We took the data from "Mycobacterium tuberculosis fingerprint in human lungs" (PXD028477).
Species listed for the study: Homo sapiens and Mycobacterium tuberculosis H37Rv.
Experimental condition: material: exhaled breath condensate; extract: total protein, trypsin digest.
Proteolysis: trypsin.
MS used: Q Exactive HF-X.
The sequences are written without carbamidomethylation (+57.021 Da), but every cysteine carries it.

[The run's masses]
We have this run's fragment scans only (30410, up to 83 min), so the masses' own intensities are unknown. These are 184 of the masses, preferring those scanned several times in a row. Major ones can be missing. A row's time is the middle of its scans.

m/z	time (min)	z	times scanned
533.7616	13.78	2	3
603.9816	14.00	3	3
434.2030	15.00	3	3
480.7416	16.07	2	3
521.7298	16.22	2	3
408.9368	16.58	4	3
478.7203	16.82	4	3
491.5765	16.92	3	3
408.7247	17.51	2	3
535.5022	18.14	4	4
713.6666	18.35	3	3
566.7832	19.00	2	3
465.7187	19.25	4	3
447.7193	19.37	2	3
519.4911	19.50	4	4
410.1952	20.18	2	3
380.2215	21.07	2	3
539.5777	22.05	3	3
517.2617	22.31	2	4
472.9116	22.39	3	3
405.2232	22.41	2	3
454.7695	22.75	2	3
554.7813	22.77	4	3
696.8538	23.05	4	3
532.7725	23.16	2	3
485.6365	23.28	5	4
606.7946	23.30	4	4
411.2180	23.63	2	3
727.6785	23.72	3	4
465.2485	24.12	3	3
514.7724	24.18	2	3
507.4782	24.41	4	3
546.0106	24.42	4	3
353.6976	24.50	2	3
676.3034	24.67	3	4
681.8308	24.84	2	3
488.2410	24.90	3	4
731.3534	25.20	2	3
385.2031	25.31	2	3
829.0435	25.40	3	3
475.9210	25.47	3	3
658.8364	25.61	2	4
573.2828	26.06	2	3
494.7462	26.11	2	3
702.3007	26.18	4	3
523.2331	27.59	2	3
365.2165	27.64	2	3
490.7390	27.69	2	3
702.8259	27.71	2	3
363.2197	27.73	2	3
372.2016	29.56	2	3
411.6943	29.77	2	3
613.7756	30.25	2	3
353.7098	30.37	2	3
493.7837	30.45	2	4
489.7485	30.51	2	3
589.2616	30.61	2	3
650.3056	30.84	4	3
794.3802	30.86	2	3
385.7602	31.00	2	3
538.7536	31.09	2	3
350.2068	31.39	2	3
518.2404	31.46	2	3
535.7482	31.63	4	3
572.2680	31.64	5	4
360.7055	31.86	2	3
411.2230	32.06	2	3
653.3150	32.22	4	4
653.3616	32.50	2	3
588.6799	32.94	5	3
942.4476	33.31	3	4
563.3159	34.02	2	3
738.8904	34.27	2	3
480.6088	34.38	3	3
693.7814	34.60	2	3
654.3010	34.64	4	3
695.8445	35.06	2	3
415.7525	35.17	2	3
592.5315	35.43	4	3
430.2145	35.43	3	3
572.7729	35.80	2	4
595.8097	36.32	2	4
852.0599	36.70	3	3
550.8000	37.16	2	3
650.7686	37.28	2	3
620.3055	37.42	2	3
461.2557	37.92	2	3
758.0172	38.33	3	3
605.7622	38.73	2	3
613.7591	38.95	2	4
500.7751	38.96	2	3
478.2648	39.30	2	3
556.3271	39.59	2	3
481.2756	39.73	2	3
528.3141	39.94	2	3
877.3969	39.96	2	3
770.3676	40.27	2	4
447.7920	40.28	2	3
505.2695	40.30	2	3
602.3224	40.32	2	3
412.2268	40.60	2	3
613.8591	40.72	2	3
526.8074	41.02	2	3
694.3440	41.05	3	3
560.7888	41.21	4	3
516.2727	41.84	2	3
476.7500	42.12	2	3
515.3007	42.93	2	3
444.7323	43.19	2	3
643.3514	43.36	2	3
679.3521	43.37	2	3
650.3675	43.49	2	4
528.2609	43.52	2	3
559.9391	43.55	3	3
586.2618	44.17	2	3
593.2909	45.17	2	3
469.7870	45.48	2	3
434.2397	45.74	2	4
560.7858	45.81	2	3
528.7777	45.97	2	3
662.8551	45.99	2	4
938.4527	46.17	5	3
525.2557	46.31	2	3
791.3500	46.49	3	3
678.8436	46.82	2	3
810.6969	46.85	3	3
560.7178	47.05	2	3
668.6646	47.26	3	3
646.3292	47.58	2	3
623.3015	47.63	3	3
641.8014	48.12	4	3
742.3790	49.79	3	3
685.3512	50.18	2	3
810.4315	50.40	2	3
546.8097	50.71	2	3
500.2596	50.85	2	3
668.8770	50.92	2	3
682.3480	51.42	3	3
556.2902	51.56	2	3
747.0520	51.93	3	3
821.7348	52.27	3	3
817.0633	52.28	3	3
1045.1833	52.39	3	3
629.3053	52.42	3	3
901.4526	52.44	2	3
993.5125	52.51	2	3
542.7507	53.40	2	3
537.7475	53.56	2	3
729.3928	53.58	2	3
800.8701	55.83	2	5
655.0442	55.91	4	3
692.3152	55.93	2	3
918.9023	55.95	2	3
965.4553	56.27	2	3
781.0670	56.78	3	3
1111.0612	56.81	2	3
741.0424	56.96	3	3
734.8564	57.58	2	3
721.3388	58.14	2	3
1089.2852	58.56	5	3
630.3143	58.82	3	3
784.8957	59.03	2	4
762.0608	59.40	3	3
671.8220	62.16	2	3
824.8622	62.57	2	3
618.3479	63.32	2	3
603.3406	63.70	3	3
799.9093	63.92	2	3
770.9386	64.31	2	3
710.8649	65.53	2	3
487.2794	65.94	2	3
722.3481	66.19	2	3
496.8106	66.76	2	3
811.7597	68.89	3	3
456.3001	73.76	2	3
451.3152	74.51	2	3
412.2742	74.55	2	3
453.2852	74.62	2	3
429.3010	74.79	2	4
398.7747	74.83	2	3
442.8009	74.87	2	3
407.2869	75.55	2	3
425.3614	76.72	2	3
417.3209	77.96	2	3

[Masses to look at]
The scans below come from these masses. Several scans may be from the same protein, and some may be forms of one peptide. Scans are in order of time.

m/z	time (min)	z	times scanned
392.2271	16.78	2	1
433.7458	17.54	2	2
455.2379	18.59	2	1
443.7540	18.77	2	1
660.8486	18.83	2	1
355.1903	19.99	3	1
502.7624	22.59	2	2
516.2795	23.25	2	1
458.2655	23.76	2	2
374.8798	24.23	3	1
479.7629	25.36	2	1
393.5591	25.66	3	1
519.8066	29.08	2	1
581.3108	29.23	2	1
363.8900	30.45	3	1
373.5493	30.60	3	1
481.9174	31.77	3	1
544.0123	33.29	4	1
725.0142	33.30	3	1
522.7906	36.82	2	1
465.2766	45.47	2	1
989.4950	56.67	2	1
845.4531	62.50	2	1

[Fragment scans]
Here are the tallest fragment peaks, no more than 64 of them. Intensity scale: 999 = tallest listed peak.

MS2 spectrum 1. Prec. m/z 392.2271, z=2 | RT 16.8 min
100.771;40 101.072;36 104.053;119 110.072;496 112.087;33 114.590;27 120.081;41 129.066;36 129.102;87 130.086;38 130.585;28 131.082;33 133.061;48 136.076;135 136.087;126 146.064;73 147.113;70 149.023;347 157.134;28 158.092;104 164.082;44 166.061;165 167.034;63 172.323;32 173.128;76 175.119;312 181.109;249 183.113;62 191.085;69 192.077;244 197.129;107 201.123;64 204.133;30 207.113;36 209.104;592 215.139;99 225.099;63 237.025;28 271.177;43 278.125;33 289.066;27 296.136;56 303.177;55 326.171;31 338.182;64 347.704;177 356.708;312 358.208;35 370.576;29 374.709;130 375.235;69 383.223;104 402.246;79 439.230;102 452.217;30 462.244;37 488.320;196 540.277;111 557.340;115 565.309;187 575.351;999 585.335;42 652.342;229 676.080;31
Assignments: imm(H) (110.072); imm(R-NH3) (112.087); y1-NH3 (158.092); SL-CO internal (173.128); y1 (175.119); a2 (181.109); SL-H2O internal (183.113); SL internal (201.123); b2 (209.104); HS internal (225.099); y2-NH3 (271.177); b3-H2O (278.125); b3 (296.136); HSL internal (338.182); y6-H2O++ (347.704); y6++ (356.708); y3-NH3 (358.208); y3 (375.235); p-H2O++ (383.223); y4 (488.320); y5-H2O (557.340); y5 (575.351)
Ranking: {"AHSLSLR": 0.99}

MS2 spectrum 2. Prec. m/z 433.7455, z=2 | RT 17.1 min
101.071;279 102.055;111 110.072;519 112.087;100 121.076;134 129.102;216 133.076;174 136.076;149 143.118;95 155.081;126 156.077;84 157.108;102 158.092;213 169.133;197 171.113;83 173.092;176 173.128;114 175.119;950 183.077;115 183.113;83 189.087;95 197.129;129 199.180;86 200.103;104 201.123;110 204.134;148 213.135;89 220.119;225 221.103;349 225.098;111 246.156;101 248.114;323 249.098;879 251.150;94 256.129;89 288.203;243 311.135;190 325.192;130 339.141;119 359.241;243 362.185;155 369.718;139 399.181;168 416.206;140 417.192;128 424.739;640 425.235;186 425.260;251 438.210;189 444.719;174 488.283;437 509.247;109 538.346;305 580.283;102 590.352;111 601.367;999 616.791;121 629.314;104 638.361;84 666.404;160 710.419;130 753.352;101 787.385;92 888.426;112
Assignments: a1 (101.071); imm(E) (102.055); imm(H) (110.072); imm(R-NH3) (112.087); y1-H2O (157.108); y1-NH3 (158.092); y1 (175.119); y2 (246.156); b2-H2O (248.114); b2-NH3 (249.098); HL internal (251.150); y3 (359.241); b3-NH3 (362.185); y6++ (369.718); p-H2O++ (424.739); p-NH3++ (425.235); y4 (488.283); y5 (601.367)
Ranking: {"QHLELAR": 0.99}

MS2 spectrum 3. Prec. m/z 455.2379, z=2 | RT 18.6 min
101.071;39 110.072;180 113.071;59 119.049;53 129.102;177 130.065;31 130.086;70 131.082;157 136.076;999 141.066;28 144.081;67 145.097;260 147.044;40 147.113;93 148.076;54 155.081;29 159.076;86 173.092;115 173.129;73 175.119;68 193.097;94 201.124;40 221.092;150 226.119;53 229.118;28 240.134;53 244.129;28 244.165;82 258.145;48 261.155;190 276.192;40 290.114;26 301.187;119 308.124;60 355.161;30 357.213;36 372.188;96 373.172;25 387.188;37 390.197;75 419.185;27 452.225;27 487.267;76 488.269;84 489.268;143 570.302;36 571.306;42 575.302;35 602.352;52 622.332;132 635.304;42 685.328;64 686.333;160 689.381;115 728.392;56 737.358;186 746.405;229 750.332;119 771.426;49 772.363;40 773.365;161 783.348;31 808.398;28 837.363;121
Assignments: y1-H2O (129.102); y1-NH3 (130.086); imm(Y) (136.076); y1 (147.113); SL-CO internal (173.129); a2 (193.097); SL internal (201.124); b2 (221.092); VE internal (229.118); GSL-H2O internal (240.134); y2-NH3 (244.129); GSL internal (258.145); y2 (261.155); b3-H2O (290.114); b3 (308.124); GSLV internal (357.213); y3-H2O (372.188); y3-NH3 (373.172); y3 (390.197); y4 (489.268); y5 (602.352); y6 (689.381); y7-H2O (728.392); y7 (746.405)
Ranking: {"YGSLVENK": 0.99}
Another precursor seems to contribute: TADGINYR (2+, m/z 455.22): b2 (173.092); y1 (175.119); y3 (452.225); y5 (622.332); y6 (737.358); y7 (808.398)

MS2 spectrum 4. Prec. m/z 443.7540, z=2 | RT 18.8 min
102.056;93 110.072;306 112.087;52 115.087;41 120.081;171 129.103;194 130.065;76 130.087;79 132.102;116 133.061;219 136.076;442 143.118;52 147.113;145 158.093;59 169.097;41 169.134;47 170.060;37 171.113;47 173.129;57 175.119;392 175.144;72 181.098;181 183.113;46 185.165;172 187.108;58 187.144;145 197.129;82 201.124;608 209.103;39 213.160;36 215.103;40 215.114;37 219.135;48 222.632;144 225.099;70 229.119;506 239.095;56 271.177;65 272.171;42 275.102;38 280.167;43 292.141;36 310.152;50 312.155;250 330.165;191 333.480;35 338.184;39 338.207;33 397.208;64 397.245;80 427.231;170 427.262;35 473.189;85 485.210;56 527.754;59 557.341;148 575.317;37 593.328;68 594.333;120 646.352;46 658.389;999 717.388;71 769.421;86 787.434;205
Assignments: imm(E) (102.056); imm(R-NH3) (112.087); y1-NH3 (158.093); PA internal (169.097); y1 (175.119); a2 (201.124); y4++ (222.632); b2 (229.119); b3-H2O (312.155); b3 (330.165); y4-NH3 (427.231); y5 (557.341); b6-H2O (593.328); y6 (658.389); y7-H2O (769.421); y7 (787.434)
Ranking: {"VETIPATR": 0.99}

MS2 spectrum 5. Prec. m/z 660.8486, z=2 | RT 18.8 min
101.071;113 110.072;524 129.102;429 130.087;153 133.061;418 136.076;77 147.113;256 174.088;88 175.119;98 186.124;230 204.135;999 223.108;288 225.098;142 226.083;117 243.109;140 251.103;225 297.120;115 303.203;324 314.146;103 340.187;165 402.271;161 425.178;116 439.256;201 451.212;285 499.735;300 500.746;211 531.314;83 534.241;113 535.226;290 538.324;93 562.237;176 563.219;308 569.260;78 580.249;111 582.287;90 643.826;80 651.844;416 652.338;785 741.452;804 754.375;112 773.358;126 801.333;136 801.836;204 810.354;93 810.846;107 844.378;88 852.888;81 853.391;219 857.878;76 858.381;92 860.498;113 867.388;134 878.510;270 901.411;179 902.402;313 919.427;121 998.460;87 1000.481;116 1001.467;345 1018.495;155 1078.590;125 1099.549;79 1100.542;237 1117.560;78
Assignments: a1 (101.071); imm(H) (110.072); y1-H2O (129.102); y1-NH3 (130.087); y1 (147.113); y2-H2O (186.124); y2 (204.135); b2-H2O (225.098); b2-NH3 (226.083); b2 (243.109); b3-NH3 (297.120); y3 (303.203); b3 (314.146); PIE internal (340.187); y4 (402.271); b4-H2O (425.178); PIEV internal (439.256); b8-H2O++ (451.212); b9-H2O++ (500.746); y5 (531.314); PIEVV internal (538.324); b5-H2O (562.237); b5-NH3 (563.219); b5 (580.249); p-H2O++ (651.844); p-NH3++ (652.338); y7 (741.452); b7-NH3 (773.358); y8-H2O (860.498); y8 (878.510); b8-H2O (901.411); b8-NH3 (902.402); b8 (919.427); b9-H2O (1000.481); b9-NH3 (1001.467); b9 (1018.495); y10 (1078.590); b10-H2O (1099.549); b10-NH3 (1100.542); b10 (1117.560)
Ranking: {"QNAEHPIEVVGK": 0.99}

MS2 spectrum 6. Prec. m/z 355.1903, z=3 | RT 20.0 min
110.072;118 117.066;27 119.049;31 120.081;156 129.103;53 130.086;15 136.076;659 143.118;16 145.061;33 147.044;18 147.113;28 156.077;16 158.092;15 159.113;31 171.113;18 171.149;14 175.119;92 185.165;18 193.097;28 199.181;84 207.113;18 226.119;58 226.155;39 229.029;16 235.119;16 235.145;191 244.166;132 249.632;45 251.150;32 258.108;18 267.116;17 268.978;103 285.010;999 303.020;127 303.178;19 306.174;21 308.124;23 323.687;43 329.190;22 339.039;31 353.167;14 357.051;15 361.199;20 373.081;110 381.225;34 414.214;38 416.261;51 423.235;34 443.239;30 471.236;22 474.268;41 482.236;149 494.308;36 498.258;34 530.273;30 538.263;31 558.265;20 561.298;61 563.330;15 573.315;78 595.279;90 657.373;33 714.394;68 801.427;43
Assignments: imm(H) (110.072); y1-H2O (129.103); y1-NH3 (130.086); imm(Y) (136.076); y1 (147.113); y2-H2O (226.155); a2 (235.145); y2 (244.166); SGY internal (308.124); y5++ (329.190); y3 (381.225); YLH internal (414.214); GYLH internal (471.236); y4 (494.308); y5 (657.373); y6 (714.394); y7 (801.427)
Ranking: {"YVSGYLHPK": 0.99}

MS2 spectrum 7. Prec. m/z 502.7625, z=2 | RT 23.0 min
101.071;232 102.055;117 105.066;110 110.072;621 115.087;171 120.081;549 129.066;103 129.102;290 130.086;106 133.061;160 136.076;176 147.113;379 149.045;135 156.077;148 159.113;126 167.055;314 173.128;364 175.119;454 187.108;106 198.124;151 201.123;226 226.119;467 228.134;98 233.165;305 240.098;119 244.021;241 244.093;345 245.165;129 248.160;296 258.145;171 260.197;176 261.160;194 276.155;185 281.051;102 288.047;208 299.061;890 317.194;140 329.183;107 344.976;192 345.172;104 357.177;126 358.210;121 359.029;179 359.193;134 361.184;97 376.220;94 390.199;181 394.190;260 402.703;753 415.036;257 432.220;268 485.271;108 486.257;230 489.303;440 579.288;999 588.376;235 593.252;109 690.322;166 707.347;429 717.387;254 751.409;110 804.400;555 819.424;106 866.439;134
Assignments: imm(Q) (101.071); imm(E) (102.055); imm(F) (120.081); a2 (173.128); y1 (175.119); b2 (201.123); y6-H2O++ (345.172); y3 (361.184); y7-NH3++ (394.190); y7++ (402.703); y4 (432.220); y5 (579.288); y6-NH3 (690.322); y6 (707.347); y7 (804.400)
Ranking: {"LSPQFAGER": 0.99}

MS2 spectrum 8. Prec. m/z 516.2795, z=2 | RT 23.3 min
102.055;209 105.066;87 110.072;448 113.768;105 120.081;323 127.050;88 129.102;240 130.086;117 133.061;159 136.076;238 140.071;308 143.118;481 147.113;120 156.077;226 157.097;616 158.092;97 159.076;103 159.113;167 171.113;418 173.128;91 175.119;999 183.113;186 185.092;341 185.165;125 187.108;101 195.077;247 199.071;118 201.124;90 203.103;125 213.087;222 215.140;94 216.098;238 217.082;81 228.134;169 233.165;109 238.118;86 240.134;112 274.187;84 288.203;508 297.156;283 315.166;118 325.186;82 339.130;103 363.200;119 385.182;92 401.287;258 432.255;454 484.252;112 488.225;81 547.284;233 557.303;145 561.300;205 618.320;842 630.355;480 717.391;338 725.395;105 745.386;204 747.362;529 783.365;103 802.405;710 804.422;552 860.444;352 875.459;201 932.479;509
Assignments: a2 (129.102); b2 (157.097); y1-NH3 (158.092); y1 (175.119); GAS internal (216.098); b3 (228.134); b4-H2O (297.156); b4 (315.166); y4 (432.255); y5 (547.284); y6 (618.320); y7 (717.391); y8 (804.422); y9 (875.459); y10 (932.479)
Ranking: {"VGASVADGLSR": 0.99}

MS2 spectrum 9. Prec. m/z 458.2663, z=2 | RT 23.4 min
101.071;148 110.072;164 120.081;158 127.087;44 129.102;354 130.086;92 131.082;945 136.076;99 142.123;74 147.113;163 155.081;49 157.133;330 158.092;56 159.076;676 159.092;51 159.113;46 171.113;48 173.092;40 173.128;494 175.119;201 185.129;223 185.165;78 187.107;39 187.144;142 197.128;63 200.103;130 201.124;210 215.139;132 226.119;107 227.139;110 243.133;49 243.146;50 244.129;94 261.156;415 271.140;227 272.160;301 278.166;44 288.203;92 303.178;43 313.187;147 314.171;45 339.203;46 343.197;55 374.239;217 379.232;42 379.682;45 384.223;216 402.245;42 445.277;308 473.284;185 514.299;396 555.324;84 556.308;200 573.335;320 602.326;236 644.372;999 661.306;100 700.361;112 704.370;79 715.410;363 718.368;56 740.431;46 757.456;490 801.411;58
Assignments: imm(Q) (101.071); y1-H2O (129.102); y1-NH3 (130.086); a2 (131.082); y1 (147.113); AL-CO internal (157.133); b2 (159.076); AL internal (185.129); AQ internal (200.103); y2-H2O (243.146); y2-NH3 (244.129); y2 (261.156); AQA internal (271.140); b3 (272.160); LAQ internal (313.187); b4 (343.197); y3 (374.239); y7++ (379.232); ALAQ internal (384.223); y4 (445.277); y5-NH3 (556.308); y5 (573.335); y6 (644.372); y7-NH3 (740.431); y7 (757.456)
Ranking: {"SALAQALNK": 0.99}

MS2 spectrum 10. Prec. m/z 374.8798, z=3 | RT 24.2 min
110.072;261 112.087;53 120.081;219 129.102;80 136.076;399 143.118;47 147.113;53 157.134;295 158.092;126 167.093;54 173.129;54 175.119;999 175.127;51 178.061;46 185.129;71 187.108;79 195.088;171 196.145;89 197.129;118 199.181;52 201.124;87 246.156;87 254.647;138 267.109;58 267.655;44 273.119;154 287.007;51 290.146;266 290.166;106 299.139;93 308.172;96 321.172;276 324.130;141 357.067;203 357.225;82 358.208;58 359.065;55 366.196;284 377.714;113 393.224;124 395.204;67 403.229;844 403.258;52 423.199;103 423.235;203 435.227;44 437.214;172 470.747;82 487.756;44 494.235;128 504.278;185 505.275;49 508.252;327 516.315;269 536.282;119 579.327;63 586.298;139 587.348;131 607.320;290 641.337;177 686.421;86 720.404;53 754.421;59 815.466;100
Assignments: imm(H) (110.072); imm(R-NH3) (112.087); a2 (143.118); AI-CO internal (157.134); y1-NH3 (158.092); GH-CO internal (167.093); y1 (175.119); AI internal (185.129); GH internal (195.088); HE internal (267.109); y2-NH3 (273.119); y2 (290.146); b3 (308.172); GHE internal (324.130); y3 (403.229); GHEV internal (423.199); b4 (437.214); y9++ (505.275); y4 (516.315); b5 (536.282); a6 (579.327); y5 (587.348); b6 (607.320); y6 (686.421); b7 (720.404); y7 (815.466)
Ranking: {"IGHEVAIIDR": 0.99}

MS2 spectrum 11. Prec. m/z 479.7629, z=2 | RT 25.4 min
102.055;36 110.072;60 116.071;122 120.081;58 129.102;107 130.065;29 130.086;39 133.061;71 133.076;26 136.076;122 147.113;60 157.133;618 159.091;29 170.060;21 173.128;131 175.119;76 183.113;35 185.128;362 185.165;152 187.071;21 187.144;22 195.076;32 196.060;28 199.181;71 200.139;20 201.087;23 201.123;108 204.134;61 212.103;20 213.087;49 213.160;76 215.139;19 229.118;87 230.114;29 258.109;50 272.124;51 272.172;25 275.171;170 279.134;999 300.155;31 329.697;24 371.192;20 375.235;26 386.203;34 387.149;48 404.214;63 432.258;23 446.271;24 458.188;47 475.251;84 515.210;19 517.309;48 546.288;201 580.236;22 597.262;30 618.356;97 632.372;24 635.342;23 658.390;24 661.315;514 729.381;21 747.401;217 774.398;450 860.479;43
Assignments: imm(E) (102.055); y1-H2O (129.102); y1-NH3 (130.086); y1 (147.113); a2 (157.133); b2 (185.128); DA internal (187.071); AE internal (201.087); ID-CO internal (201.123); y2 (204.134); ID internal (229.118); DAA internal (258.109); AAE internal (272.124); y3 (275.171); IDA internal (300.155); IDAA internal (371.192); y4-H2O (386.203); DAAE internal (387.149); y4 (404.214); y5 (475.251); y6 (546.288); y7 (661.315); y8 (774.398)
Ranking: {"ALIDAAEAGK": 0.99}
Another precursor seems to contribute: VLETAASLR (2+, m/z 480.28): y1 (175.119); b2 (213.160); y3 (375.235); y4 (446.271); y5 (517.309); y6 (618.356); y7 (747.401); y8 (860.479)

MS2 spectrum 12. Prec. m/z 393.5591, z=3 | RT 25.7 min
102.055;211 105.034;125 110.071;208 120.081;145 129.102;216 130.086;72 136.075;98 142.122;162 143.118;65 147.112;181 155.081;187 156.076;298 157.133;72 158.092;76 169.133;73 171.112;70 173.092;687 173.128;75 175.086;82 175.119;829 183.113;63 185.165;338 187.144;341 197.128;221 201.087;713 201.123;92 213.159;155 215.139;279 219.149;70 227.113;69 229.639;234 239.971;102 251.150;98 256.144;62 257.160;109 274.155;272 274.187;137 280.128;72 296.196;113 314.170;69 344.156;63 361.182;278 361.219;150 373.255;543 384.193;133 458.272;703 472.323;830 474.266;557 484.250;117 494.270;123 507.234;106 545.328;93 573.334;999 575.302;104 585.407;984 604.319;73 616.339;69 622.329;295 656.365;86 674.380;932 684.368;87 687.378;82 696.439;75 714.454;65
Assignments: imm(H) (110.071); y1-NH3 (158.092); y1 (175.119); y4++ (229.639); b2 (251.150); y2-NH3 (257.160); b6-H2O++ (274.155); y2 (274.187); y3 (361.219); y4 (458.272); b5 (494.270); b7-H2O (604.319); b7 (622.329)
Ranking: {"HLGSVAGVPSVR": 0.99}
Another precursor seems to contribute: ITVLGER (2+, m/z 394.24): b2 (215.139); y3 (361.182); y4 (474.266); y5 (573.334); y6 (674.380)

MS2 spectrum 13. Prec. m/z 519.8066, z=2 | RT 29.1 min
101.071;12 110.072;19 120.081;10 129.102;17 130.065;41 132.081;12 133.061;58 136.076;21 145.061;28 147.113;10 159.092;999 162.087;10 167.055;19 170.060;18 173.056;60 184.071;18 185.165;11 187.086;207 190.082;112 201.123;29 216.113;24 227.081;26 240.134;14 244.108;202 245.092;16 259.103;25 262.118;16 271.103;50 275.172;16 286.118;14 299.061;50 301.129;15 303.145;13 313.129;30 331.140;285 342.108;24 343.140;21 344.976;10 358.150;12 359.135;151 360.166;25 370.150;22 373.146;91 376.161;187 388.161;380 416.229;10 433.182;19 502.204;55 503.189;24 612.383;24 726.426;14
Assignments: imm(Q) (101.071); y5 (612.383); y6 (726.426)
Ranking: {"LAQNPLINR": 0.90}

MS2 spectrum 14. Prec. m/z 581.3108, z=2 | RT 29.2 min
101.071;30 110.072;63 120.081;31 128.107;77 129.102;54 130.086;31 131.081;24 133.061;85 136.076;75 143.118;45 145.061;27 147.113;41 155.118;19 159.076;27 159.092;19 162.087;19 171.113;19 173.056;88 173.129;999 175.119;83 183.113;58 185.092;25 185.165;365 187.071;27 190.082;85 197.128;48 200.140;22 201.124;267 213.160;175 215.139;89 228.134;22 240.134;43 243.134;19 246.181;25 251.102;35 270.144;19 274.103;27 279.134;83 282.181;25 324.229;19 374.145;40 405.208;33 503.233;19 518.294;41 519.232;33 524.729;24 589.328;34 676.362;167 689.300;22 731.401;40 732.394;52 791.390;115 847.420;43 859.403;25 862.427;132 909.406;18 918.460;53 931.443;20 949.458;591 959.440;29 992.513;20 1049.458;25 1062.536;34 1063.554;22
Assignments: y1 (175.119); a2 (185.165); b2 (213.160); SAD internal (274.103); b3-H2O (282.181); y3 (405.208); y4 (518.294); y5 (589.328); y6 (676.362); y7 (791.390); y8 (862.427); y9-H2O (931.443); y9 (949.458); y10 (1062.536)
Ranking: {"VLSADSALTER": 0.99}

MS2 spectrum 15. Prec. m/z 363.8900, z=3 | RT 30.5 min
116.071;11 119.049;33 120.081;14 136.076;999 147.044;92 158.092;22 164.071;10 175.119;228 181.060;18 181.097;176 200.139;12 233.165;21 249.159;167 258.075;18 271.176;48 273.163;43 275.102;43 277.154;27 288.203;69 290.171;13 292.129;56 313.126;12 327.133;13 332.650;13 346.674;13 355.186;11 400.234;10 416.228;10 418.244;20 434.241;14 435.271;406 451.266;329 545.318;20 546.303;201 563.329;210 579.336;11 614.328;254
Assignments: y1-NH3 (158.092); y1 (175.119); a2 (200.139); y2-NH3 (271.176); y2 (288.203); y5++ (290.171); y5 (579.336)
Ranking: {"NLLVAPHGIR": 0.90}

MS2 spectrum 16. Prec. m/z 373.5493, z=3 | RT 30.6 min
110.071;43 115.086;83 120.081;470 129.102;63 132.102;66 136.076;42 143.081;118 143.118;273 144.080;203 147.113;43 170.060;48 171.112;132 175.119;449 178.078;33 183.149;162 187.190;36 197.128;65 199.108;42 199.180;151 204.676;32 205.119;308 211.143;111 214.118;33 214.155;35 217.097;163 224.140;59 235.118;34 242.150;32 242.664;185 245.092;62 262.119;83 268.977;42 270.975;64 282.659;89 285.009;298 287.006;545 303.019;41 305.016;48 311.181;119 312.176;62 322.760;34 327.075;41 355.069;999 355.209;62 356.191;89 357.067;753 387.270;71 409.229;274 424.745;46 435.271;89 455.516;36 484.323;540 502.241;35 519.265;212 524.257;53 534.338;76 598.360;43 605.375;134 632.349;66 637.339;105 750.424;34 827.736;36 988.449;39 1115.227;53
Assignments: imm(H) (110.071); a2 (143.118); b2 (171.112); y1 (175.119); y3++ (205.119); y2 (312.176); y3 (409.229); y4 (524.257); y5 (637.339); y6 (750.424)
Ranking: {"GLTPIIDPHR": 0.99}

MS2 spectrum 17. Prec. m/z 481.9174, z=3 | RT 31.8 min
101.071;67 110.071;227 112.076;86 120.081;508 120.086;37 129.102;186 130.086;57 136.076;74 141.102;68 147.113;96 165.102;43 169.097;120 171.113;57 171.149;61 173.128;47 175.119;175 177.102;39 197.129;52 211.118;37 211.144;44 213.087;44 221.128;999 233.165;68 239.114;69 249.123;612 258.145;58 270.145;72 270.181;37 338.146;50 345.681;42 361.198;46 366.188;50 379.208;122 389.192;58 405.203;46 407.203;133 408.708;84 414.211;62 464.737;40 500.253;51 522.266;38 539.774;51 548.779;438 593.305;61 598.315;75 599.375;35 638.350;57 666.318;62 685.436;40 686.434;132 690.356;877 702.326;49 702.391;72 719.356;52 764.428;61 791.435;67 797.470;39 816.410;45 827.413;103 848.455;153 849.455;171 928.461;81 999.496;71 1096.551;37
Assignments: imm(H) (110.071); imm(F) (120.081); PA-CO internal (141.102); PA internal (169.097); y1 (175.119); VP internal (197.129); TH-CO internal (211.118); a2 (221.128); TH internal (239.114); b2 (249.123); PAT internal (270.145); y6++ (345.681); y10+++ (366.188); y7-H2O++ (405.203); PATH internal (407.203); y7++ (414.211); y8++ (464.737); y9++ (500.253); y4 (522.266); y10-H2O++ (539.774); y10++ (548.779); y5 (593.305); y11++ (598.315); y6 (690.356); y7 (827.413); y8 (928.461); y9 (999.496); y10 (1096.551)
Ranking: {"TFVPATHPAFAER": 0.99}

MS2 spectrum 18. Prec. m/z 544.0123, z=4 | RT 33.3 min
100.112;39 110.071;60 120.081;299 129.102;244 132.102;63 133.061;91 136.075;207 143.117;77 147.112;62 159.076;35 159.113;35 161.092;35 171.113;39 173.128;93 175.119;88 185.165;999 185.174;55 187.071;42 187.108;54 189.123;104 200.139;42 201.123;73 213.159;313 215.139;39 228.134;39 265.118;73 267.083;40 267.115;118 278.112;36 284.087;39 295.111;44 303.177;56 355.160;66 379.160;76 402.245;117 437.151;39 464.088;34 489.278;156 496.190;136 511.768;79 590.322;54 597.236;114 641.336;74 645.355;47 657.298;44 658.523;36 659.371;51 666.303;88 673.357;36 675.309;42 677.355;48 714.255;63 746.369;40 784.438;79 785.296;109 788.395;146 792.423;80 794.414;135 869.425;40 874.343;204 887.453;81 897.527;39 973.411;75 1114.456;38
Assignments: imm(H) (110.071); imm(F) (120.081); imm(Y) (136.075); a2 (159.076); y1 (175.119); b2 (187.071); b3-H2O (284.087); y2 (303.177); y3 (402.245); y4 (489.278); y5 (590.322); b12-H2O++ (666.303); b12++ (675.309); y6 (677.355); b8-H2O (869.425)
Ranking: {"EGDVLVHHPYDSFSTSVQR": 0.99}

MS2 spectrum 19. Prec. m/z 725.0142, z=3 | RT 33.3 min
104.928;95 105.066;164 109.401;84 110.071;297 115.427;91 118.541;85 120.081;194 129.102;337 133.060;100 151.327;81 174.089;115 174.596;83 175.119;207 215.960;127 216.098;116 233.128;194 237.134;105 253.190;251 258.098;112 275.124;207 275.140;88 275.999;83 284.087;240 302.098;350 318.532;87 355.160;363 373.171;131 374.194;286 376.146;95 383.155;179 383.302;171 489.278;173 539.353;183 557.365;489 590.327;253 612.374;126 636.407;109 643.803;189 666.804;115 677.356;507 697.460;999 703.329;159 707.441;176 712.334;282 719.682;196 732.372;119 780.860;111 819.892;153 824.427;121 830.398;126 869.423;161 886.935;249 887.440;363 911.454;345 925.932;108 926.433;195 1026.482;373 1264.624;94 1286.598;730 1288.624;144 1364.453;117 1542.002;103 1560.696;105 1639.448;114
The same neutral mass as scan 18, at another charge and at about the same time. The peaks in common include scan 18's y1, y4, y5 and y6.
Assignments: imm(H) (110.071); imm(F) (120.081); y1 (175.119); VH internal (237.134); HH internal (275.124); b3-H2O (284.087); b3 (302.098); VHH internal (374.194); b4-H2O (383.155); y4 (489.278); y5 (590.327); y11++ (643.803); y6 (677.356); y12-H2O++ (703.329); y12++ (712.334); b7-H2O (732.372); y13++ (780.860); y7 (824.427); y14++ (830.398); b8-H2O (869.423); y15++ (886.935); b8 (887.440); y8 (911.454); y9 (1026.482); y11 (1286.598); y13 (1560.696)
Ranking: {"EGDVLVHHPYDSFSTSVQR": 0.99}

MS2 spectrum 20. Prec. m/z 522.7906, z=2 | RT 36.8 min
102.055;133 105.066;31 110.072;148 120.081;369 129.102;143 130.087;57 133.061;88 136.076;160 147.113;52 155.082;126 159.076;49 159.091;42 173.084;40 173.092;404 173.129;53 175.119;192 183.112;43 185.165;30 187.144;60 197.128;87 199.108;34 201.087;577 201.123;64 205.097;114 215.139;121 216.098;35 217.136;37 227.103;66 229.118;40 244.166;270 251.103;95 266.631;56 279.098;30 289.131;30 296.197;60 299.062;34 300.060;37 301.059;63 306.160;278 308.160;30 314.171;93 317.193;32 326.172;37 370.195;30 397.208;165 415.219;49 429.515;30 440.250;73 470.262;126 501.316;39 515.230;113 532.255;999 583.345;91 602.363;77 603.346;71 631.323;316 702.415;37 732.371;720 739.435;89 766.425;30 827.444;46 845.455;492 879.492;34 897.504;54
Assignments: imm(E) (102.055); imm(F) (120.081); y1-H2O (129.102); y1-NH3 (130.087); y1 (147.113); b2 (205.097); y2 (244.166); y9-H2O++ (440.250); y4 (470.262); y5 (583.345); y7 (739.435); y9-H2O (879.492); y9 (897.504)
Ranking: {"FGTGVLPEPK": 0.99}

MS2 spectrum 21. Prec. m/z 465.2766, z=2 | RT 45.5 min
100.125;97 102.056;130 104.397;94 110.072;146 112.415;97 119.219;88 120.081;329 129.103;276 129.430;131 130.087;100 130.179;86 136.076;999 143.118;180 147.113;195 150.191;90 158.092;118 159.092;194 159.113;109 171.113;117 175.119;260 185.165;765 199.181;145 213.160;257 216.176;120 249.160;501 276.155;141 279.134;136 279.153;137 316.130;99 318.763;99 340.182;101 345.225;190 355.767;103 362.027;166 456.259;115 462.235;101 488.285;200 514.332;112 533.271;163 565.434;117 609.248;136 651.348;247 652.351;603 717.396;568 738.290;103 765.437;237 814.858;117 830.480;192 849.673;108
Assignments: imm(E) (102.056); y1-H2O (129.103); y1-NH3 (130.087); y1 (147.113); imm(W) (159.092); a2 (185.165); b2 (213.160); y2 (276.155); y3 (462.235); y4 (533.271); y6 (717.396); b7-H2O (765.437); y7 (830.480)
Ranking: {"VLALAWEK": 0.99}

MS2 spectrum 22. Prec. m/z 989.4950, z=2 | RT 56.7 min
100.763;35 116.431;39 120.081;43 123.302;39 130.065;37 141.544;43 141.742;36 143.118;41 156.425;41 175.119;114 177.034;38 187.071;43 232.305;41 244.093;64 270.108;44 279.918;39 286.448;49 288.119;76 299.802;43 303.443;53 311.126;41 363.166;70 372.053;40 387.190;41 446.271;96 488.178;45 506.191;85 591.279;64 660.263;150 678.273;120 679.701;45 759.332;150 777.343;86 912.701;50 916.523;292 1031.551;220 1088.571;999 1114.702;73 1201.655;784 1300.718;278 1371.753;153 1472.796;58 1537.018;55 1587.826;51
Assignments: imm(F) (120.081); y1 (175.119); b2 (187.071); b3 (244.093); DTA-H2O internal (270.108); DTA internal (288.119); DTAV internal (387.190); y4 (446.271); b5-H2O (488.178); b5 (506.191); b7-H2O (660.263); b7 (678.273); b8-H2O (759.332); b8 (777.343); y9 (916.523); y10 (1031.551); y11 (1088.571); y12 (1201.655); y13 (1300.718); y14 (1371.753); y15 (1472.796); y16 (1587.826)
Ranking: {"GEGFDTAVIGDGTQALTAVR": 0.99}

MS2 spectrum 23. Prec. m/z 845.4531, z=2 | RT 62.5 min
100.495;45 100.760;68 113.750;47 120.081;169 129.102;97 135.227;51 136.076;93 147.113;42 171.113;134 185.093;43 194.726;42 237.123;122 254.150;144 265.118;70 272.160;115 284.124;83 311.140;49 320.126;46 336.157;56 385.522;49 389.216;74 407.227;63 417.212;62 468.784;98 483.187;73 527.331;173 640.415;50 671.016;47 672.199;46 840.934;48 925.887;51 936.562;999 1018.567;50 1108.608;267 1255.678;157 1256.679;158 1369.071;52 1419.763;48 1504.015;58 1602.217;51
Assignments: none
Ranking: unidentified

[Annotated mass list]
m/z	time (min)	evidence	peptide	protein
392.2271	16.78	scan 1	AHSLSLR	ilvC
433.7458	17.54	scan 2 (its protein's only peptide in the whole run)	QHLELAR	trpS (rests on one peptide)
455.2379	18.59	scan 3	YGSLVENK	glpQ1
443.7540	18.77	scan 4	VETIPATR	Conserved protein (P71734)
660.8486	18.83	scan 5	QNAEHPIEVVGK	ilvC
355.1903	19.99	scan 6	YVSGYLHPK	Conserved protein (P71734)
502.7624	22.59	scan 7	LSPQFAGER	ceoB
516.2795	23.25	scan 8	VGASVADGLSR	ceoB
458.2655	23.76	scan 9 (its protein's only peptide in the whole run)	SALAQALNK	rpsT (rests on one peptide)
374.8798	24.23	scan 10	IGHEVAIIDR	ceoB
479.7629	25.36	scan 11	ALIDAAEAGK	ppk
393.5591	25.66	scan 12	HLGSVAGVPSVR	Probable nonspecific lipid-transfer protein (O06144)
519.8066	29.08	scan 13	LAQNPLINR	Rv0501
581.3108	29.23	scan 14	VLSADSALTER	lexA
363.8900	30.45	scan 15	NLLVAPHGIR	ppk
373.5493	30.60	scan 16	GLTPIIDPHR	Rv0501
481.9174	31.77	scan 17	TFVPATHPAFAER	ppk
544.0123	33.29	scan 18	EGDVLVHHPYDSFSTSVQR	ppk
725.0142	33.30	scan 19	EGDVLVHHPYDSFSTSVQR	ppk
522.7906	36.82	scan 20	FGTGVLPEPK	ceoB
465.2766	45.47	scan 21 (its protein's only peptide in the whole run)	VLALAWEK	ltp3 (rests on one peptide)
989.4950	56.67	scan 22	GEGFDTAVIGDGTQALTAVR	mtrA
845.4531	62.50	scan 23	not assigned	-

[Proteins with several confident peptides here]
- Scans 1 and 5: 2 peptides of Ketol-acid reductoisomerase (NADP(+)) (ilvC, P9WKJ7). These scans cover residues 32-38 and 309-320 of its 337 residues.
- Scans 4 and 6: 2 peptides of Conserved protein (Rv2409c, P71734). These scans cover residues 42-49 and 195-203 of its 279 residues.
- Scans 7, 8, 10 and 20: 4 peptides of Trk system potassium uptake protein TrkA (ceoB, Q7D6R7). These scans cover residues 11-31, 39-47 and 179-188 of its 227 residues.
- Scans 11, 15, 17, 18 and 19: 4 peptides of Polyphosphate kinase (ppk, P9WHV9). These scans cover residues 369-381, 393-411, 441-450 and 558-567 of its 742 residues.
- Scans 13 and 16: 2 peptides of Uncharacterized protein Rv0501 (Rv0501, P9WKT3). These scans cover residues 43-51 and 340-349 of its 376 residues.